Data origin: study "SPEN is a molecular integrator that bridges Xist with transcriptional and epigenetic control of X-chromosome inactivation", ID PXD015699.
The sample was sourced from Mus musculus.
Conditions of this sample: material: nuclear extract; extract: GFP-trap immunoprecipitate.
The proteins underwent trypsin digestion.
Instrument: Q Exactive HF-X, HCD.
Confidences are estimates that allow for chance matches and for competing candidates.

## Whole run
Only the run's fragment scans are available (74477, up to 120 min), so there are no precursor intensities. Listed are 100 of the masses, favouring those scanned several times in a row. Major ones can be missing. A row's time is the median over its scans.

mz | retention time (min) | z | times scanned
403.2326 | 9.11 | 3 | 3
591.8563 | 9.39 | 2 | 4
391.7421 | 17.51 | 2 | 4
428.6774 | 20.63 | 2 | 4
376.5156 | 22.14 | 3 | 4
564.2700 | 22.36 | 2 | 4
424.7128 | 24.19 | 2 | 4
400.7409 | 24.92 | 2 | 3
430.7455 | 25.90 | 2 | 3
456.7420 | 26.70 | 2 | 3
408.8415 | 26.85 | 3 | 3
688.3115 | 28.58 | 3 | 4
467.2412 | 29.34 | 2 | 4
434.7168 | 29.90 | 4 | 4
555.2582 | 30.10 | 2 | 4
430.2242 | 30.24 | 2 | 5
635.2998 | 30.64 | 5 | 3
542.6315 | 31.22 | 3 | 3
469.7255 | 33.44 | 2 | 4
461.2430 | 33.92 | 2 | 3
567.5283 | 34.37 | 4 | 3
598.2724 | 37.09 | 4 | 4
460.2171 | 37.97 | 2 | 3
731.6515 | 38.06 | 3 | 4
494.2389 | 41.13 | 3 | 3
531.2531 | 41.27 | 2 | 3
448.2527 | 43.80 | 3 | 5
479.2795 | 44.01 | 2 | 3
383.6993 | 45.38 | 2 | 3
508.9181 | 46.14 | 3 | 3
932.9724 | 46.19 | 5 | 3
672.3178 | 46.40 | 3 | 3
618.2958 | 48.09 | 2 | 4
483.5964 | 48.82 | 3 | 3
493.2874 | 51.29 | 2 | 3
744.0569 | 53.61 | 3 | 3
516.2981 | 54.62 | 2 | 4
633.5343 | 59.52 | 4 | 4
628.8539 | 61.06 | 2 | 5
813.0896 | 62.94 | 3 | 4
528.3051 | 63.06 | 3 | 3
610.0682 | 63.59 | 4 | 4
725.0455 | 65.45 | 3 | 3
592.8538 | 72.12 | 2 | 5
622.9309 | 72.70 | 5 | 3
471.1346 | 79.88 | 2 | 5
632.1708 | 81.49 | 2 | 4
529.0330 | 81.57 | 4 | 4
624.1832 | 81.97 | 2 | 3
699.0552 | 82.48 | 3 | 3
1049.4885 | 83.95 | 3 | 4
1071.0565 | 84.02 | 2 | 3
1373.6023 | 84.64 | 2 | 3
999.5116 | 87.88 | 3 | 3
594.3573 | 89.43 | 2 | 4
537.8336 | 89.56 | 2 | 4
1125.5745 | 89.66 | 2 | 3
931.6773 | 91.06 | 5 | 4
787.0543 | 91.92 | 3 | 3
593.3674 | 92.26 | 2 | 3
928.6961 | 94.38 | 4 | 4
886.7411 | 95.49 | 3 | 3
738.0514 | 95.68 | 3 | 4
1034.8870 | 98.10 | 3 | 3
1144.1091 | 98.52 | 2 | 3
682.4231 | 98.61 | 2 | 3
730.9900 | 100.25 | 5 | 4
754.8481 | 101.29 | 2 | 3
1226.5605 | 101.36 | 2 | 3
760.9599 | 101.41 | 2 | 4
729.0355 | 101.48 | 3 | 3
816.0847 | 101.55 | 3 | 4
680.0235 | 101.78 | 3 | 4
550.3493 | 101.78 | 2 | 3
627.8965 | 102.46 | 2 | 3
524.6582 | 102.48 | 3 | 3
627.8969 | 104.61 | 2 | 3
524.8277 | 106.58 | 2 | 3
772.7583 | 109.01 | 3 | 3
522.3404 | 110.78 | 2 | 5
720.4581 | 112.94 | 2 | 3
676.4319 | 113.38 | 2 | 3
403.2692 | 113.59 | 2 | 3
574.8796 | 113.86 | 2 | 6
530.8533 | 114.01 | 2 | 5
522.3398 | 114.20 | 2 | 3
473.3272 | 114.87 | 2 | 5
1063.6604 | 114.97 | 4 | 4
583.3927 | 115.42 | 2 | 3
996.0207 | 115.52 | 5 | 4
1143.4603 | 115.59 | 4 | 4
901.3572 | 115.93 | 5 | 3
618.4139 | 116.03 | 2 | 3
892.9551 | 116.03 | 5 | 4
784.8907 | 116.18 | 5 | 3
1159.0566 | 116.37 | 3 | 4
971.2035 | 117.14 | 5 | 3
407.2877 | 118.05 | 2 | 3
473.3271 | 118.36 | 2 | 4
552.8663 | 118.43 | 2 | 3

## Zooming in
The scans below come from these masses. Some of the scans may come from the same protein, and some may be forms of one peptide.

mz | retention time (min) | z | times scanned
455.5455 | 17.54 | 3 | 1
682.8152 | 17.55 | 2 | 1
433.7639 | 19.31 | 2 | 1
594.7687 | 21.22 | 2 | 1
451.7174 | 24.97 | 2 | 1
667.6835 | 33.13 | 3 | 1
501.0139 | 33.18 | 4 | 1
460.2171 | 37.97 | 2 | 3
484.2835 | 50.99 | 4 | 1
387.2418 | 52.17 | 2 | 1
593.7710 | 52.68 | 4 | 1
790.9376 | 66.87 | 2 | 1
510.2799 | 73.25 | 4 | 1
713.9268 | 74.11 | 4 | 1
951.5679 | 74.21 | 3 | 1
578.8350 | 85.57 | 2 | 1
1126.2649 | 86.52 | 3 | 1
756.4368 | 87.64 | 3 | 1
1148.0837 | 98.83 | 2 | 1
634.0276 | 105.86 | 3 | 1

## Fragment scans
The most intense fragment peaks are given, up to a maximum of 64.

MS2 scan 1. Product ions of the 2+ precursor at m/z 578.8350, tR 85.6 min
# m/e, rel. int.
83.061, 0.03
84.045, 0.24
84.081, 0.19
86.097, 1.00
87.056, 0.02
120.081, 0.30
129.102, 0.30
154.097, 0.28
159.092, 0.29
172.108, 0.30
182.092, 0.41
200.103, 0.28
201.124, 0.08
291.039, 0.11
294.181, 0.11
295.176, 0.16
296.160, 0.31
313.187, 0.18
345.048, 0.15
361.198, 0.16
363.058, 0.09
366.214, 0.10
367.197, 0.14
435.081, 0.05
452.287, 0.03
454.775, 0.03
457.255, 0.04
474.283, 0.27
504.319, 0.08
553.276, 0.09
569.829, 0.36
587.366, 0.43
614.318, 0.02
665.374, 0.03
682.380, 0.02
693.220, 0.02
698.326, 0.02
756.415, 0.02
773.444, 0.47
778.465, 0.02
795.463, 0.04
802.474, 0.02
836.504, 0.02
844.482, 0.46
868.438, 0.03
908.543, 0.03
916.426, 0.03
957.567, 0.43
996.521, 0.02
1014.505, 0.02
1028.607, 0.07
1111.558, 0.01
Explained peaks: immonium Q-NH3 (84.045), immonium L/I (86.097), immonium W (159.092), a2 (172.108), b2-H2O (182.092), b2 (200.103), b3-H2O (295.176), b3-NH3 (296.160), b3 (313.187), y2 (361.198), b4-H2O (366.214), b4-NH3 (367.197), y3-NH3 (457.255), y3 (474.283), b5-NH3 (553.276), p-H2O 2+ (569.829), y4 (587.366), b6-H2O (665.374), y5-NH3 (756.415), y5 (773.444), b7-H2O (778.465), y6 (844.482), y7 (957.567), y8 (1028.607)
Call: QALAWLLWR, confident, 99%
Protein: Transcription termination factor 2 (Ttf2, Q5NC05)

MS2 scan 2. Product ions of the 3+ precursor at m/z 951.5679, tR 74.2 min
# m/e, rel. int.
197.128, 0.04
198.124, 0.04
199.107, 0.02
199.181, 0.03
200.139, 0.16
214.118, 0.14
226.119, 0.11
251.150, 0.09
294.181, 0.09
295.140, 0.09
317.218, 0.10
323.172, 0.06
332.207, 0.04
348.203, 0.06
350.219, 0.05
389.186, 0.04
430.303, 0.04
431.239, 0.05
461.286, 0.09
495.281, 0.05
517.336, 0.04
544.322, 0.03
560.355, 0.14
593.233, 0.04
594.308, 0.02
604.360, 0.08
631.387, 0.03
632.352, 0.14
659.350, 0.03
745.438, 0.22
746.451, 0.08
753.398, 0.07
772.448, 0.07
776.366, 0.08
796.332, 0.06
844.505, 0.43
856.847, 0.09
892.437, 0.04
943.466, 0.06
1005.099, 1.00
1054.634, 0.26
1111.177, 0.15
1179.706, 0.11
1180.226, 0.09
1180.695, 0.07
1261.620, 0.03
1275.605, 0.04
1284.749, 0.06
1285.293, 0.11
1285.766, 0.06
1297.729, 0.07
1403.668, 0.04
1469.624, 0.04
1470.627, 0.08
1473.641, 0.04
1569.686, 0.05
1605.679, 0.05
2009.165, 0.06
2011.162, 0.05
Explained peaks: int VP (197.128), int PQ-CO (198.124), b3 (214.118), int PQ (226.119), int LH (251.150), int VPP (294.181), y3 (317.218), int PPQ (323.172), int PLH (348.203), int HLV (350.219), y4 (430.303), int PLHL (461.286), y5 (517.336), int PLHLV (560.355), y6 (604.360), b7 (632.352), b8 (745.438), y8 (772.448), b9 (844.505), y19 2+ (1005.099), y20 2+ (1054.634), y21 2+ (1111.177), y22 2+ (1179.706), y19 (2009.165)
Call: AAAAPLHLVPPQPLPRPLIQPASSLGLK, probable, 90%
Protein: Transcription termination factor 2 (Ttf2, Q5NC05)

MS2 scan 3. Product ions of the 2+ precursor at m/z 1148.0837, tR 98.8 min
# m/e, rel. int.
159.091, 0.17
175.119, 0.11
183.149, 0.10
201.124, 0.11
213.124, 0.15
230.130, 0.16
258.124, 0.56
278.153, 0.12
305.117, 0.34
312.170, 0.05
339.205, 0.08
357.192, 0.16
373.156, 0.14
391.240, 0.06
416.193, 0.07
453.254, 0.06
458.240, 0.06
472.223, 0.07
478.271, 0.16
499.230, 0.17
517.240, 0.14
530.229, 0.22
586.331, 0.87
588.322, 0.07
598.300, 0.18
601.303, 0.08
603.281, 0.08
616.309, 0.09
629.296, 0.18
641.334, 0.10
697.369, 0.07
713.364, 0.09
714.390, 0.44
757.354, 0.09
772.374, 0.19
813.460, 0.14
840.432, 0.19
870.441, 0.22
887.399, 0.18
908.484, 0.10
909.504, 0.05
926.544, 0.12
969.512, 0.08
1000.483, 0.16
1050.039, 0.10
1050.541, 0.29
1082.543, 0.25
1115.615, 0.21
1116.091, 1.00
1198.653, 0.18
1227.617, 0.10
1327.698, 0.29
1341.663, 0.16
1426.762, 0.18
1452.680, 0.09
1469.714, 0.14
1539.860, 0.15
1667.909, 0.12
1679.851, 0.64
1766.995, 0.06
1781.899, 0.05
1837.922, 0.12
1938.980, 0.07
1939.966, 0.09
Explained peaks: immonium W (159.091), a2 (230.130), b2 (258.124), y2 (278.153), int PIQ (339.205), b3 (357.192), y3 (391.240), b4 (458.240), y4 (478.271), b6-H2O (598.300), b6 (616.309), y5 (641.334), b7 (713.364), y6 (772.374), y14 2+ (840.432), y7 (887.399), y8 (1000.483), b10-H2O (1050.541), y10 (1227.617), y11 (1341.663), y12-NH3 (1452.680), y12 (1469.714), y14 (1679.851), y16 (1837.922), y17 (1938.980)
Call: WAVTGTPIQNNLLDMYSLMK, confident, 99%
Protein: Transcription termination factor 2 (Ttf2, Q5NC05)

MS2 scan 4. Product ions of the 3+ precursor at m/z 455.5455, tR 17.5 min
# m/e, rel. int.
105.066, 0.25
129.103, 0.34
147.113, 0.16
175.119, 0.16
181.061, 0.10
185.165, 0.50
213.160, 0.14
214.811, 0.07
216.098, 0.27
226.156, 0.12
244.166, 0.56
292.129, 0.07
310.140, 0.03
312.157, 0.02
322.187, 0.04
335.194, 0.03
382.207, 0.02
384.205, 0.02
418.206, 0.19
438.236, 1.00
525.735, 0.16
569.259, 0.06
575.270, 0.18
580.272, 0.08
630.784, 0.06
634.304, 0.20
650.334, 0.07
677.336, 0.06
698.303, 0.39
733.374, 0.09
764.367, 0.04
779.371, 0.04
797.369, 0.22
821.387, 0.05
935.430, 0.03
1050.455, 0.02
Explained peaks: y1 (175.119), b2 (216.098), y4 (418.206), y10 2+ (525.735), y11 2+ (575.270), y12-NH3 2+ (630.784), y6 (677.336), y7 (764.367), y8 (821.387), y9 (935.430), y10 (1050.455)
Call: SQVDNGSMKGGER, confident, 99%
Protein: Transcription termination factor 2 (Ttf2, Q5NC05)

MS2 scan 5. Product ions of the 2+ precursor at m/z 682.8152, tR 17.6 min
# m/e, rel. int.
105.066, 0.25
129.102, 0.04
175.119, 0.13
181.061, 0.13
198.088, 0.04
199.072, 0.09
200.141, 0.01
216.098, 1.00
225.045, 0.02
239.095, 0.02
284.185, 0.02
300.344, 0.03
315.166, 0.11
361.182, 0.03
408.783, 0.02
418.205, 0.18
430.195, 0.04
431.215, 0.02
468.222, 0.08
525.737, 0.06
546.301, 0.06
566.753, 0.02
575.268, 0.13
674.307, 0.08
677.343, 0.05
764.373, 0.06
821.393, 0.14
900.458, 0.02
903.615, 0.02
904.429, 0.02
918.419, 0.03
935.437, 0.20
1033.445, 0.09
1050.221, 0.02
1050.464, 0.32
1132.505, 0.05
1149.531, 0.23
Same neutral mass as scan 4, at another charge and at about the same time. Recurring here: that scan's y4, y6, y7, y8, y9, y10, y10 2+ and y11 2+.
Explained peaks: y1 (175.119), b2-H2O (198.088), b2-NH3 (199.072), b2 (216.098), b3 (315.166), y3 (361.182), y4 (418.205), b4 (430.195), y9 2+ (468.222), y10 2+ (525.737), y5 (546.301), y11-NH3 2+ (566.753), y11 2+ (575.268), p-NH3 2+ (674.307), y6 (677.343), y7 (764.373), y8 (821.393), y9-NH3 (918.419), y9 (935.437), y10-NH3 (1033.445), y10 (1050.464), y11-NH3 (1132.505), y11 (1149.531)
Call: SQVDNGSMKGGER, confident, 99%
Protein: Transcription termination factor 2 (Ttf2, Q5NC05)

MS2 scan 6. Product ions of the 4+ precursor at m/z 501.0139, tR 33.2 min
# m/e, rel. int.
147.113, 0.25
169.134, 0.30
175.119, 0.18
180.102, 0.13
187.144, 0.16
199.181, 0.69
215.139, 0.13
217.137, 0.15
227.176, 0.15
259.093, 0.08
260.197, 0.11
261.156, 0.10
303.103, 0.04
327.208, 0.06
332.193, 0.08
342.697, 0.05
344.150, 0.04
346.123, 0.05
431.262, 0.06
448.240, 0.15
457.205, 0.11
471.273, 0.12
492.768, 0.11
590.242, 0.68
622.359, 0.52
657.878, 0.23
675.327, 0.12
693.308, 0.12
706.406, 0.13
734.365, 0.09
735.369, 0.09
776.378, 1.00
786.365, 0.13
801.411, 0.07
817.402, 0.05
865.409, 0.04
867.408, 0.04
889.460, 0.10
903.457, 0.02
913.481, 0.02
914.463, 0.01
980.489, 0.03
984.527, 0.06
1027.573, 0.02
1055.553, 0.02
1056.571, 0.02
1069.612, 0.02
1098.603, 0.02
Explained peaks: y1 (147.113), y2 (260.197), b7 2+ (344.150), b5-H2O (457.205), y13 3+ (471.273), b6 (590.242), y11 2+ (622.359), y12 2+ (657.878), y13 2+ (706.406)
Call: KGDSSDPAAQRANLTTQLK, probable, 90%
Protein: Transcription termination factor 2 (Ttf2, Q5NC05)
Probable second peptide in the scan: LITEDVQGK, charge 2, m/z 501.78; its peaks: b2 (227.176), y3 (332.193), y4 (431.262), y6 (675.327), y7 (776.378), y8 (889.460)

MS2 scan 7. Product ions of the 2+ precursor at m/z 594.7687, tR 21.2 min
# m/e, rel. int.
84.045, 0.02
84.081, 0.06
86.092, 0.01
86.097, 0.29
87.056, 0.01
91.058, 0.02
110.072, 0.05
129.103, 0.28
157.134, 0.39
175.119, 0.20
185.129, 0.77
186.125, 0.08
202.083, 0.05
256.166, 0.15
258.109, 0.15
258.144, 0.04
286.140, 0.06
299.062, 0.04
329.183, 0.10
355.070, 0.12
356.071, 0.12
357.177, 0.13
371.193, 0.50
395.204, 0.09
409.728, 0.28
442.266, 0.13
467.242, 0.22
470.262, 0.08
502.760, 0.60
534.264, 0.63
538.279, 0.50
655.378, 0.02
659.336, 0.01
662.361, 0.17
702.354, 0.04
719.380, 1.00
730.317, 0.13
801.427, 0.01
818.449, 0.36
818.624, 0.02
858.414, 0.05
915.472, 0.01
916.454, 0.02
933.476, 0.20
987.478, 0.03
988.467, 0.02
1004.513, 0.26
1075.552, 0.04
Explained peaks: immonium E-H2O (84.045), immonium K-NH3 (84.081), a1 (87.056), y1 (175.119), b2 (202.083), y3 (395.204), y6 (730.317), y7 (858.414)
Call: NSEKYGDGYR, likely, 70%
Protein: DBIRD complex subunit ZNF326 (Znf326, O88291), if the peptide is right

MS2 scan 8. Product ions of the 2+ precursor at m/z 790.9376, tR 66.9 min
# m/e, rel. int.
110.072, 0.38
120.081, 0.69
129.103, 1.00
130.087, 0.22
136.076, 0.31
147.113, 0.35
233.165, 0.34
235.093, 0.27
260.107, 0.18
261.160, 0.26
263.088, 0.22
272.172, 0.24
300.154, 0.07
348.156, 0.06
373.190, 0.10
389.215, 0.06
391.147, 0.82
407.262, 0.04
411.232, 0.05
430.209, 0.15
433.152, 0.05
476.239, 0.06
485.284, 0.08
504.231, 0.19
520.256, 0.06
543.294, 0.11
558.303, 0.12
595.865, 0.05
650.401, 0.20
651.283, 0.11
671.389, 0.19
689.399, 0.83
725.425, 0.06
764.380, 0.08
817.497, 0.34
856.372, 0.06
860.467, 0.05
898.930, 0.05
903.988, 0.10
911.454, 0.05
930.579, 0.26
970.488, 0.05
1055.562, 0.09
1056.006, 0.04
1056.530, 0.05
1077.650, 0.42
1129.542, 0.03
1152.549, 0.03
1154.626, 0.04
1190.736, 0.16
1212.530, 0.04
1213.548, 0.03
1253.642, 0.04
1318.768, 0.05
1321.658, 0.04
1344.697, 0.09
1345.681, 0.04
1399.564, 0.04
Explained peaks: immonium F (120.081), y1-H2O (129.103), y1-NH3 (130.087), y1 (147.113), int IF-CO (233.165), a2 (235.093), int MQ (260.107), int IF (261.160), b2 (263.088), int MQI (373.190), int QIF (389.215), b3 (391.147), y3 (407.262), int PGGAF (430.209), a4 (476.239), b4 (504.231), int MQIF (520.256), b10-H2O 2+ (543.294), y11 2+ (595.865), y7 (689.399), y13 2+ (725.425), b6 (764.380), y8 (817.497), y9 (930.579), y10 (1077.650), y11 (1190.736), y12 (1318.768), b12 (1321.658)
Call: MMQIFIKPGGAFIK, confident, 99%
Protein: DBIRD complex subunit ZNF326 (Znf326, O88291)

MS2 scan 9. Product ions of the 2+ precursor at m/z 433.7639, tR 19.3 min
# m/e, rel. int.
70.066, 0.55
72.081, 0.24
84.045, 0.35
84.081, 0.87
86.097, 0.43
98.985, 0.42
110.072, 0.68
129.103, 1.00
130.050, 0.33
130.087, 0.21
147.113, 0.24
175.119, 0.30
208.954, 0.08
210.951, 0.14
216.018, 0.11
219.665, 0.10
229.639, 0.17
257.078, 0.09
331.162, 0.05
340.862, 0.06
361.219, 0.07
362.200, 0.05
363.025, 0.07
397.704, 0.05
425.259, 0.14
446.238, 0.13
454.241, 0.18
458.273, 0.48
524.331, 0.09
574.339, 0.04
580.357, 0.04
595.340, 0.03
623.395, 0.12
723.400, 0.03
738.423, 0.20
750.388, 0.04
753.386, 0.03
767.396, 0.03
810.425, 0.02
Explained peaks: immonium V (72.081), immonium K-NH3 (84.081), immonium L/I (86.097), immonium H (110.072), y1 (175.119), y3 (425.259), y4 (524.331), y5 (623.395), y6 (738.423)
Call: KDVVIHR, confident, 98%
Protein: Transcription termination factor 2 (Ttf2, Q5NC05)

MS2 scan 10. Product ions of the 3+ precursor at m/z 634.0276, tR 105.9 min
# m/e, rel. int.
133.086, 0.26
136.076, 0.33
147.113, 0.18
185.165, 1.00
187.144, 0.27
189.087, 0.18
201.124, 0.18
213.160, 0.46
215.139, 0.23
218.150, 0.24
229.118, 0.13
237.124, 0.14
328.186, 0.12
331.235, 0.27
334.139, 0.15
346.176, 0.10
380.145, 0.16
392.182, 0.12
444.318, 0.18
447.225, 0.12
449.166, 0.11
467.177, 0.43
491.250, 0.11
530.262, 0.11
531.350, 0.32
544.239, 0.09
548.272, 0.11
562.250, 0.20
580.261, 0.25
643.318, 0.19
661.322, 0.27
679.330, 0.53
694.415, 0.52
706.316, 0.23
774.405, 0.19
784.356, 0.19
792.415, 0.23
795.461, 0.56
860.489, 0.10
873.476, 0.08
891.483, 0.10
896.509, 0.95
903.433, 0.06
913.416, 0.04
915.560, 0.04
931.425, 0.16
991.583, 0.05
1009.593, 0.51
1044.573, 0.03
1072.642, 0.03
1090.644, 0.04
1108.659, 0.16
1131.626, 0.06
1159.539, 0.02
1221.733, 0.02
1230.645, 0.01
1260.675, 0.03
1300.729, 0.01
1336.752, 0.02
Explained peaks: immonium Y (136.076), y1 (147.113), a2 (185.165), int IT-CO (187.144), int ST (189.087), y2-NH3 (201.124), b2 (213.160), int IT (215.139), y2 (218.150), int DI (229.118), int DIV (328.186), y3 (331.235), int TYD (380.145), int YDI (392.182), y4 (444.318), int STYD (467.177), int YDIV (491.250), y5 (531.350), b6-H2O (661.322), b6 (679.330), y6 (694.415), b7-H2O (774.405), b7 (792.415), y7 (795.461), b8-H2O (873.476), b8 (891.483), y8 (896.509), y9-H2O (991.583), y9 (1009.593), y10-H2O (1090.644), y10 (1108.659)
Call: VLSTYDIVITTYSLLAK, confident, 99%
Protein: Transcription termination factor 2 (Ttf2, Q5NC05)

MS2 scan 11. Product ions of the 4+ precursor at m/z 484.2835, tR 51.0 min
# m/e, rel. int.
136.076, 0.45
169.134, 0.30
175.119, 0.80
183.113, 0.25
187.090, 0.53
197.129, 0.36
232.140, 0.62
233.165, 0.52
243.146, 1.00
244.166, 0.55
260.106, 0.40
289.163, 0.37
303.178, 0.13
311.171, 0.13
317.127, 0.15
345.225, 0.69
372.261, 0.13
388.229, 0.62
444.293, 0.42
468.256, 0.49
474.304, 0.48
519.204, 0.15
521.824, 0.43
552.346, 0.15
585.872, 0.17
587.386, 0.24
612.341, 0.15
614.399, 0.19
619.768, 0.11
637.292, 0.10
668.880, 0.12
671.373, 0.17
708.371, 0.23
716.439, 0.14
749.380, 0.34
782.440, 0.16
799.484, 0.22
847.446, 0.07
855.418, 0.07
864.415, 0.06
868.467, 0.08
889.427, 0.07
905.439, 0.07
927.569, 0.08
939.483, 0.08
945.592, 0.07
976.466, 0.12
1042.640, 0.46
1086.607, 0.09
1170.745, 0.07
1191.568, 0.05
Explained peaks: y2 (244.166), y3 (372.261), y10 2+ (521.824), y11 2+ (585.872), y9 (945.592), y10 (1042.640), y11 (1170.745)
Call: MMQIFIKPGGAFIKKPK, probable, 90%
Protein: DBIRD complex subunit ZNF326 (Znf326, O88291)

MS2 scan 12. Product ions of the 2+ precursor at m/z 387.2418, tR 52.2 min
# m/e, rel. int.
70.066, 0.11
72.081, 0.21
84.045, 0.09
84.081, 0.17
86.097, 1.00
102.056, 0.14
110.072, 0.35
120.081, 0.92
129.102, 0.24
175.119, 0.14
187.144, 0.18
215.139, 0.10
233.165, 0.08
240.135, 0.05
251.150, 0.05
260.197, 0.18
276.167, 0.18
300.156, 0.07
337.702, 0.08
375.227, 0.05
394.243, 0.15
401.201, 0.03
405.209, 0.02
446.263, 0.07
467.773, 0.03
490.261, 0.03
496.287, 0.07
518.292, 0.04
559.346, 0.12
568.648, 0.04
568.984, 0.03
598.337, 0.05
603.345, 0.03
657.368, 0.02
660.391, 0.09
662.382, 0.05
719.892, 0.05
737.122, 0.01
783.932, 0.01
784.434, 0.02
Explained peaks: immonium K-NH3 (84.081), immonium L/I (86.097), y1-H2O (129.102), a2 (187.144), b2 (215.139), y2 (260.197), int LAD (300.156), y3 (375.227), int TLAD (401.201), y4 (446.263), y5 (559.346), y6 (660.391)
Call: LTLADLK, confident, 99%
Protein: Transcription termination factor 2 (Ttf2, Q5NC05) (or a close relative)

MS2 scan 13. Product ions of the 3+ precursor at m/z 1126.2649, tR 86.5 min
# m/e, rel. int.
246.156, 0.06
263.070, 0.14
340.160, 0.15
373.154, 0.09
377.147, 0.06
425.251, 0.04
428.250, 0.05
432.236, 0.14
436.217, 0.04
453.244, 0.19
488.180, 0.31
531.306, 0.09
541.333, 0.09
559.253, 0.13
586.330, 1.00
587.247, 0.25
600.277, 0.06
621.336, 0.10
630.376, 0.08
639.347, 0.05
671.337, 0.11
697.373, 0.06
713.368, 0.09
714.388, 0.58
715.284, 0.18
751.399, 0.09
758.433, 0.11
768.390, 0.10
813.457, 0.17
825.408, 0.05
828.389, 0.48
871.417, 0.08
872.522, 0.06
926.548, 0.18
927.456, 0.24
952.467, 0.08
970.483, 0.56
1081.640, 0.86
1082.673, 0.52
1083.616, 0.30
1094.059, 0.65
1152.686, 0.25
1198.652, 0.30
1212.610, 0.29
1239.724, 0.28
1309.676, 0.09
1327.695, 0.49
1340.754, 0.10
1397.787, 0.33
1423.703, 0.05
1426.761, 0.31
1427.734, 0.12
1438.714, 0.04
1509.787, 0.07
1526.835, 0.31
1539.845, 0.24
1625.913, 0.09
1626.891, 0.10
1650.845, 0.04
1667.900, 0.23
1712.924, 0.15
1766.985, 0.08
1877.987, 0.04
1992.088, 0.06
Explained peaks: y2 (246.156), int PGAN (340.160), int PTTK (428.250), y3 (432.236), int PGANL (453.244), y4 (531.306), y9 2+ (541.333), y5 (630.376), y6 (758.433), y15 2+ (813.457), y9 (1081.640), y10 (1152.686), b11 (1212.610), y11 (1239.724), b12 (1309.676), y12 (1340.754), y13 (1397.787), y14-NH3 (1509.787), y14 (1526.835), y15 (1625.913), y16 (1712.924)
Call: EIPTTKQEGEVPGANLSVEGTSAPLLQVVWAR, probable, 90%
Protein: Transcription termination factor 2 (Ttf2, Q5NC05)

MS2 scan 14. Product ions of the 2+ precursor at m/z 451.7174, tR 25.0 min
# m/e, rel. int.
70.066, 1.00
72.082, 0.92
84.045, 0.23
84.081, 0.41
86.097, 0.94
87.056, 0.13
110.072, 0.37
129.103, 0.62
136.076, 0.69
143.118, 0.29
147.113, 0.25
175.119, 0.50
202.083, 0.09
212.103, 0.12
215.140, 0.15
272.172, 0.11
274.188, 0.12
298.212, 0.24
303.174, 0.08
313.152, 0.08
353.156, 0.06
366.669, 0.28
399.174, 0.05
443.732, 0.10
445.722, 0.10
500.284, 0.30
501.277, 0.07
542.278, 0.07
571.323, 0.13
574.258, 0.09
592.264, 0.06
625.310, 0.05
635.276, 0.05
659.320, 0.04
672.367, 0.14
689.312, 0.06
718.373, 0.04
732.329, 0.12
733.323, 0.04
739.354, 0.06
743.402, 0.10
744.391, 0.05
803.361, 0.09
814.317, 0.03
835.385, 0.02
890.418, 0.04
Explained peaks: immonium V (72.082), immonium E-H2O (84.045), immonium L/I (86.097), immonium N (87.056), y2 (298.212), y4 (542.278), y5 (689.312), y6 (803.361)
Call: VNM[+15.9949]EDLR[+10.0083], likely, 65%
Protein: Septin-11 (Septin11, Q8C1B7) (or a close relative), if the peptide is right

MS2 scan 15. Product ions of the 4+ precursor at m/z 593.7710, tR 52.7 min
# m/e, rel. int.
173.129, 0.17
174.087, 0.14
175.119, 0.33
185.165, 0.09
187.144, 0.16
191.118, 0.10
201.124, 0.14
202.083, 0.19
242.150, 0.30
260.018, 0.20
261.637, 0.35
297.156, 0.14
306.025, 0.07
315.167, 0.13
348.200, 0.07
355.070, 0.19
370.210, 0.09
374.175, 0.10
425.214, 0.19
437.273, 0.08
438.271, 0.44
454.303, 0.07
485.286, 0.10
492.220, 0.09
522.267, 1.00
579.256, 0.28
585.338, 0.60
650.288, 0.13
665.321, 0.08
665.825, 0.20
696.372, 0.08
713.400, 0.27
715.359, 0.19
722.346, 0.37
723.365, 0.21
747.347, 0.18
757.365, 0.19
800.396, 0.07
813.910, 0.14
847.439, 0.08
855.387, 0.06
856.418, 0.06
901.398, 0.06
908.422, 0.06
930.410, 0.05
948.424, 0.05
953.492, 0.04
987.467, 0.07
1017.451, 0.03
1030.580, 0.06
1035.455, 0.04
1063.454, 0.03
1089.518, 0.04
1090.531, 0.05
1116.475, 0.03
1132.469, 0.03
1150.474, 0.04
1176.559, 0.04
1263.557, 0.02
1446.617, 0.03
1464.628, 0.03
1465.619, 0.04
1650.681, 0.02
Explained peaks: a2 (174.087), y1 (175.119), b2 (202.083), y4 2+ (261.637), y5 2+ (297.156), b3 (315.167), y3 (425.214), y4 (522.267), y6 (722.346), y7 (908.422)
Call: NSLDSFGGRNQGGSSWEAPYSR, probable, 90%
Protein: DBIRD complex subunit ZNF326 (Znf326, O88291)

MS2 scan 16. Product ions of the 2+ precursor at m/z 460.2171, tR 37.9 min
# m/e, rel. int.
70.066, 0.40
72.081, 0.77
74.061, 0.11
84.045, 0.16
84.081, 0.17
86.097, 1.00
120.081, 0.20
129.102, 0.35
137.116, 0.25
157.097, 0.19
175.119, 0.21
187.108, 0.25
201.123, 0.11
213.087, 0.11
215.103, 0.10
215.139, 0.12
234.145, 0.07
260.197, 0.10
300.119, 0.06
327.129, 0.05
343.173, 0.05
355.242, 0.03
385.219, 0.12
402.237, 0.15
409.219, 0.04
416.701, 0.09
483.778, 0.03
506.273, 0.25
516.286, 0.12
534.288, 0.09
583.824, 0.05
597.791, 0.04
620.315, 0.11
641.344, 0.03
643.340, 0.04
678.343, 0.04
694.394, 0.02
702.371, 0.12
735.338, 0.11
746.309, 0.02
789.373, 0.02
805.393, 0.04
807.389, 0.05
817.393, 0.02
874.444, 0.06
Explained peaks: immonium P (70.066), immonium F (120.081), a2 (157.097), y1 (175.119), b3 (300.119), int PDN (327.129), y3 (409.219), y7 2+ (416.701), y4 (506.273), y5 (620.315), y6 (735.338)
Call: SPDNPFSR, confident, 99%
Protein: Transcription termination factor 2 (Ttf2, Q5NC05)

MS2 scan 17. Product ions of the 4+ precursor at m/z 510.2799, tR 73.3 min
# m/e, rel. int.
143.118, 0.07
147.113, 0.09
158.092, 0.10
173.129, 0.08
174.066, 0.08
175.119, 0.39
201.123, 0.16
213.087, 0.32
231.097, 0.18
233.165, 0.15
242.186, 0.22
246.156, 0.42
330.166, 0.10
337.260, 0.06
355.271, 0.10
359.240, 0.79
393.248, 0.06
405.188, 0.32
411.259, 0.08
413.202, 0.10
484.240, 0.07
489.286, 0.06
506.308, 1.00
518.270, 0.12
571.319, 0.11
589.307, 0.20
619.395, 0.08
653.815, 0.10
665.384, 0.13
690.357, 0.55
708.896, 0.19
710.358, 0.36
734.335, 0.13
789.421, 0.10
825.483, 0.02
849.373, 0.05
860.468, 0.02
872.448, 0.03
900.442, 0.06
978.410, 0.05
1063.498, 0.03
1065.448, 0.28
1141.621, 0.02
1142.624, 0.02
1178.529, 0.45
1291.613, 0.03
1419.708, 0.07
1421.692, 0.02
Explained peaks: y1-NH3 (158.092), int LS-CO (173.129), y1 (175.119), int LS (201.123), b2 (242.186), y2 (246.156), int LSE (330.166), b3-H2O (337.260), b3 (355.271), y3 (359.240), y4-NH3 (489.286), y4 (506.308), b10 2+ (571.319), y5 (619.395), b12 2+ (710.358), b10 (1141.621), b10 iso1 (1142.624), b12 (1419.708)
Call: LKLSEDERAVYDIFLAR, confident, 99%
Protein: Transcription termination factor 2 (Ttf2, Q5NC05)

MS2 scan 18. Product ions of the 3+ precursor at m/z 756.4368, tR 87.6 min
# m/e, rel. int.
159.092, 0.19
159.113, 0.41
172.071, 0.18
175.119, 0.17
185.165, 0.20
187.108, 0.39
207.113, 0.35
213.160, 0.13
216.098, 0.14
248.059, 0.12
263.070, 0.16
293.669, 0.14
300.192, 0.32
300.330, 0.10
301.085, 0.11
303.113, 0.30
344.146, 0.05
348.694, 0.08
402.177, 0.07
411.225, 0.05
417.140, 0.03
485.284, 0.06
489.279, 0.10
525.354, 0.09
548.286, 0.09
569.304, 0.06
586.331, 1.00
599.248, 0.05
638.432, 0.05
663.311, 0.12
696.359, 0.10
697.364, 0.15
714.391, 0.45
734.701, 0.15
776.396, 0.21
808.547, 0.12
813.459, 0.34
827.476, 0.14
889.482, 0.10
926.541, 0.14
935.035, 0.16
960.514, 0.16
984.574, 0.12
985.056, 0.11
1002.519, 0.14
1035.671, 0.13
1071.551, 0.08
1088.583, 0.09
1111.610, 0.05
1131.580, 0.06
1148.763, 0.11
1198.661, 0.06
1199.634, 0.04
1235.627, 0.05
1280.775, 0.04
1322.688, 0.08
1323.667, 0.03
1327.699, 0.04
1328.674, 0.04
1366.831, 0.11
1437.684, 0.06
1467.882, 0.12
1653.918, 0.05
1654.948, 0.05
Explained peaks: immonium W (159.092), a2 (159.113), b2 (187.108), b3 (300.192), int SQW (402.177), y4 (525.354), y5 (638.432), y7 (808.547), y14 2+ (827.476), y16 2+ (935.035), y17 2+ (984.574), y9 (1035.671), y10 (1148.763), y12 (1366.831), y13 (1467.882)
Call: SVIVSQWTSMLQVVALHLKK, confident, 99%
Protein: Transcription termination factor 2 (Ttf2, Q5NC05)
Probable second peptide in the scan: NGMVEDWDSFQAILDHTYK, charge 3, m/z 757.01; its peaks: b2 (172.071), b3 (303.113), y3 (411.225), y4 (548.286), y5 (663.311), y6 (776.396), y7 (889.482), y8 (960.514), y9 (1088.583), y11 (1322.688)

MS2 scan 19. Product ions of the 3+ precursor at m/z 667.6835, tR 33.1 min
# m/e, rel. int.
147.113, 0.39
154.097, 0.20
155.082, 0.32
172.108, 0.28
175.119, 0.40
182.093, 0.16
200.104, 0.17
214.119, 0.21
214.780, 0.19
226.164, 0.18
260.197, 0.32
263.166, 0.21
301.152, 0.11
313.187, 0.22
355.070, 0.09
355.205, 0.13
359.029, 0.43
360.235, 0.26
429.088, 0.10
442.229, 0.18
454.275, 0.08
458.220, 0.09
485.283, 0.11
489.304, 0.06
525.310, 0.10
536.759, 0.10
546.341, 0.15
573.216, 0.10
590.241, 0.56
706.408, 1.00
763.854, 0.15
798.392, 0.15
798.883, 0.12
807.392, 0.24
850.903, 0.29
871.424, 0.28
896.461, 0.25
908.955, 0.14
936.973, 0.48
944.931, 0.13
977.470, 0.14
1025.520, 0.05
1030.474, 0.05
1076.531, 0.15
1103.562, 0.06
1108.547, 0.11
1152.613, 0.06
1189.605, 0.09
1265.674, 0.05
The same neutral mass as scan 6, at another charge and at about the same time. Recurring here: scan 6's b6, y1, y2 and y13 2+.
Explained peaks: y1 (147.113), y2 (260.197), b3 (301.152), y4 (489.304), b6-NH3 (573.216), b6 (590.241), y13 2+ (706.408), b16-H2O 2+ (798.392), b16-NH3 2+ (798.883), b16 2+ (807.392), b17 2+ (871.424), y18 2+ (936.973)
Call: KGDSSDPAAQRANLTTQLK, probable, 90%
Protein: Transcription termination factor 2 (Ttf2, Q5NC05)

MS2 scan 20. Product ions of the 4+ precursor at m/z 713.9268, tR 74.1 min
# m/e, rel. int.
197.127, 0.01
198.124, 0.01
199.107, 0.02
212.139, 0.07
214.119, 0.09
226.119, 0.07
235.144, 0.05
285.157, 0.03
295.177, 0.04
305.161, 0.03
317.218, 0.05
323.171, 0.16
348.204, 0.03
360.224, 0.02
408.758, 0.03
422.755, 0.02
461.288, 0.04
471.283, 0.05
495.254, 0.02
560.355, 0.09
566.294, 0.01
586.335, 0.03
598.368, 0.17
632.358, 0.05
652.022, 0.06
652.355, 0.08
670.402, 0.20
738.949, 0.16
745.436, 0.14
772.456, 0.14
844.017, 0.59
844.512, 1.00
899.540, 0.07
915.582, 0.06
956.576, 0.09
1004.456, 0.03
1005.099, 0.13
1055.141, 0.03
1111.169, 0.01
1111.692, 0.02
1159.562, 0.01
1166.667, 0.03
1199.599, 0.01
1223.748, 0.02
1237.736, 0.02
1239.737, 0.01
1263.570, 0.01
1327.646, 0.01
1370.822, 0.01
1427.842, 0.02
Same neutral mass as scan 2, at another charge and at about the same time. The peaks in common include scan 2's b3, b8, b9, y3, y8, y19 2+ and y21 2+.
Explained peaks: int VP (197.127), int PQ-CO (198.124), b3 (214.119), int PQ (226.119), b4 (285.157), y3 (317.218), int PPQ (323.171), int PLH (348.204), b9 2+ (422.755), int PLHL (461.288), b10 2+ (471.283), int PLHLV (560.355), y19 3+ (670.402), y14 2+ (738.949), b8 (745.436), y8 (772.456), y16 2+ (844.017), b9 (844.512), y17-NH3 2+ (899.540), y18 2+ (956.576), y19 2+ (1005.099), y21 2+ (1111.169), b12 (1166.667)
Call: AAAAPLHLVPPQPLPRPLIQPASSLGLK, probable, 90%
Protein: Transcription termination factor 2 (Ttf2, Q5NC05)

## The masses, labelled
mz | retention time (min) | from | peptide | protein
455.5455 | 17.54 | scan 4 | SQVDNGSMKGGER | Ttf2
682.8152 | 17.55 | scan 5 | SQVDNGSMKGGER | Ttf2
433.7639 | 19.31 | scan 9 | KDVVIHR | Ttf2
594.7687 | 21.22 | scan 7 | NSEKYGDGYR (uncertain) | Znf326, if the peptide is right
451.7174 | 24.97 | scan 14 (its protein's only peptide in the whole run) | VNM[+15.9949]EDLR[+10.0083] (uncertain) | Septin11 (or a close relative), if the peptide is right (rests on one peptide)
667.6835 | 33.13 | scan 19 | KGDSSDPAAQRANLTTQLK | Ttf2
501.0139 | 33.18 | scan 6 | KGDSSDPAAQRANLTTQLK | Ttf2
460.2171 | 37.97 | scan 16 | SPDNPFSR | Ttf2
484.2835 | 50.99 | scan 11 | MMQIFIKPGGAFIKKPK | Znf326
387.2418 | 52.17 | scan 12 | LTLADLK | Ttf2 (or a close relative)
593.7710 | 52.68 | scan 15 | NSLDSFGGRNQGGSSWEAPYSR | Znf326
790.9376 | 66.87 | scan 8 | MMQIFIKPGGAFIK | Znf326
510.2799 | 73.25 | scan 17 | LKLSEDERAVYDIFLAR | Ttf2
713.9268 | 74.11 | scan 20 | AAAAPLHLVPPQPLPRPLIQPASSLGLK | Ttf2
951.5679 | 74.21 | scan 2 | AAAAPLHLVPPQPLPRPLIQPASSLGLK | Ttf2
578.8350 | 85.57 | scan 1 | QALAWLLWR | Ttf2
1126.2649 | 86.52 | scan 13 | EIPTTKQEGEVPGANLSVEGTSAPLLQVVWAR | Ttf2
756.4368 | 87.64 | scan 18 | SVIVSQWTSMLQVVALHLKK | Ttf2
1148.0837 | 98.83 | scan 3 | WAVTGTPIQNNLLDMYSLMK | Ttf2
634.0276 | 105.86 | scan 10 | VLSTYDIVITTYSLLAK | Ttf2

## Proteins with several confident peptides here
- Scans 1, 2, 3, 4, 5, 6, 9, 10, 12, 13, 16, 17, 18, 19 and 20: 12 peptides of Transcription termination factor 2 (Ttf2, Q5NC05). These scans cover residues 380-398, 458-485, 552-560, 661-709, 738-757, 772-784, 821-837, 859-866, 988-1007, 1085-1091 and 1127-1133 of its 1138 residues. 1 of the peptides could also come from a close relative.
- Scans 8, 11 and 15: 3 peptides of DBIRD complex subunit ZNF326 (Znf326, O88291). These scans cover residues 117-138 and 241-257 of its 580 residues. Scan 7 may belong here too.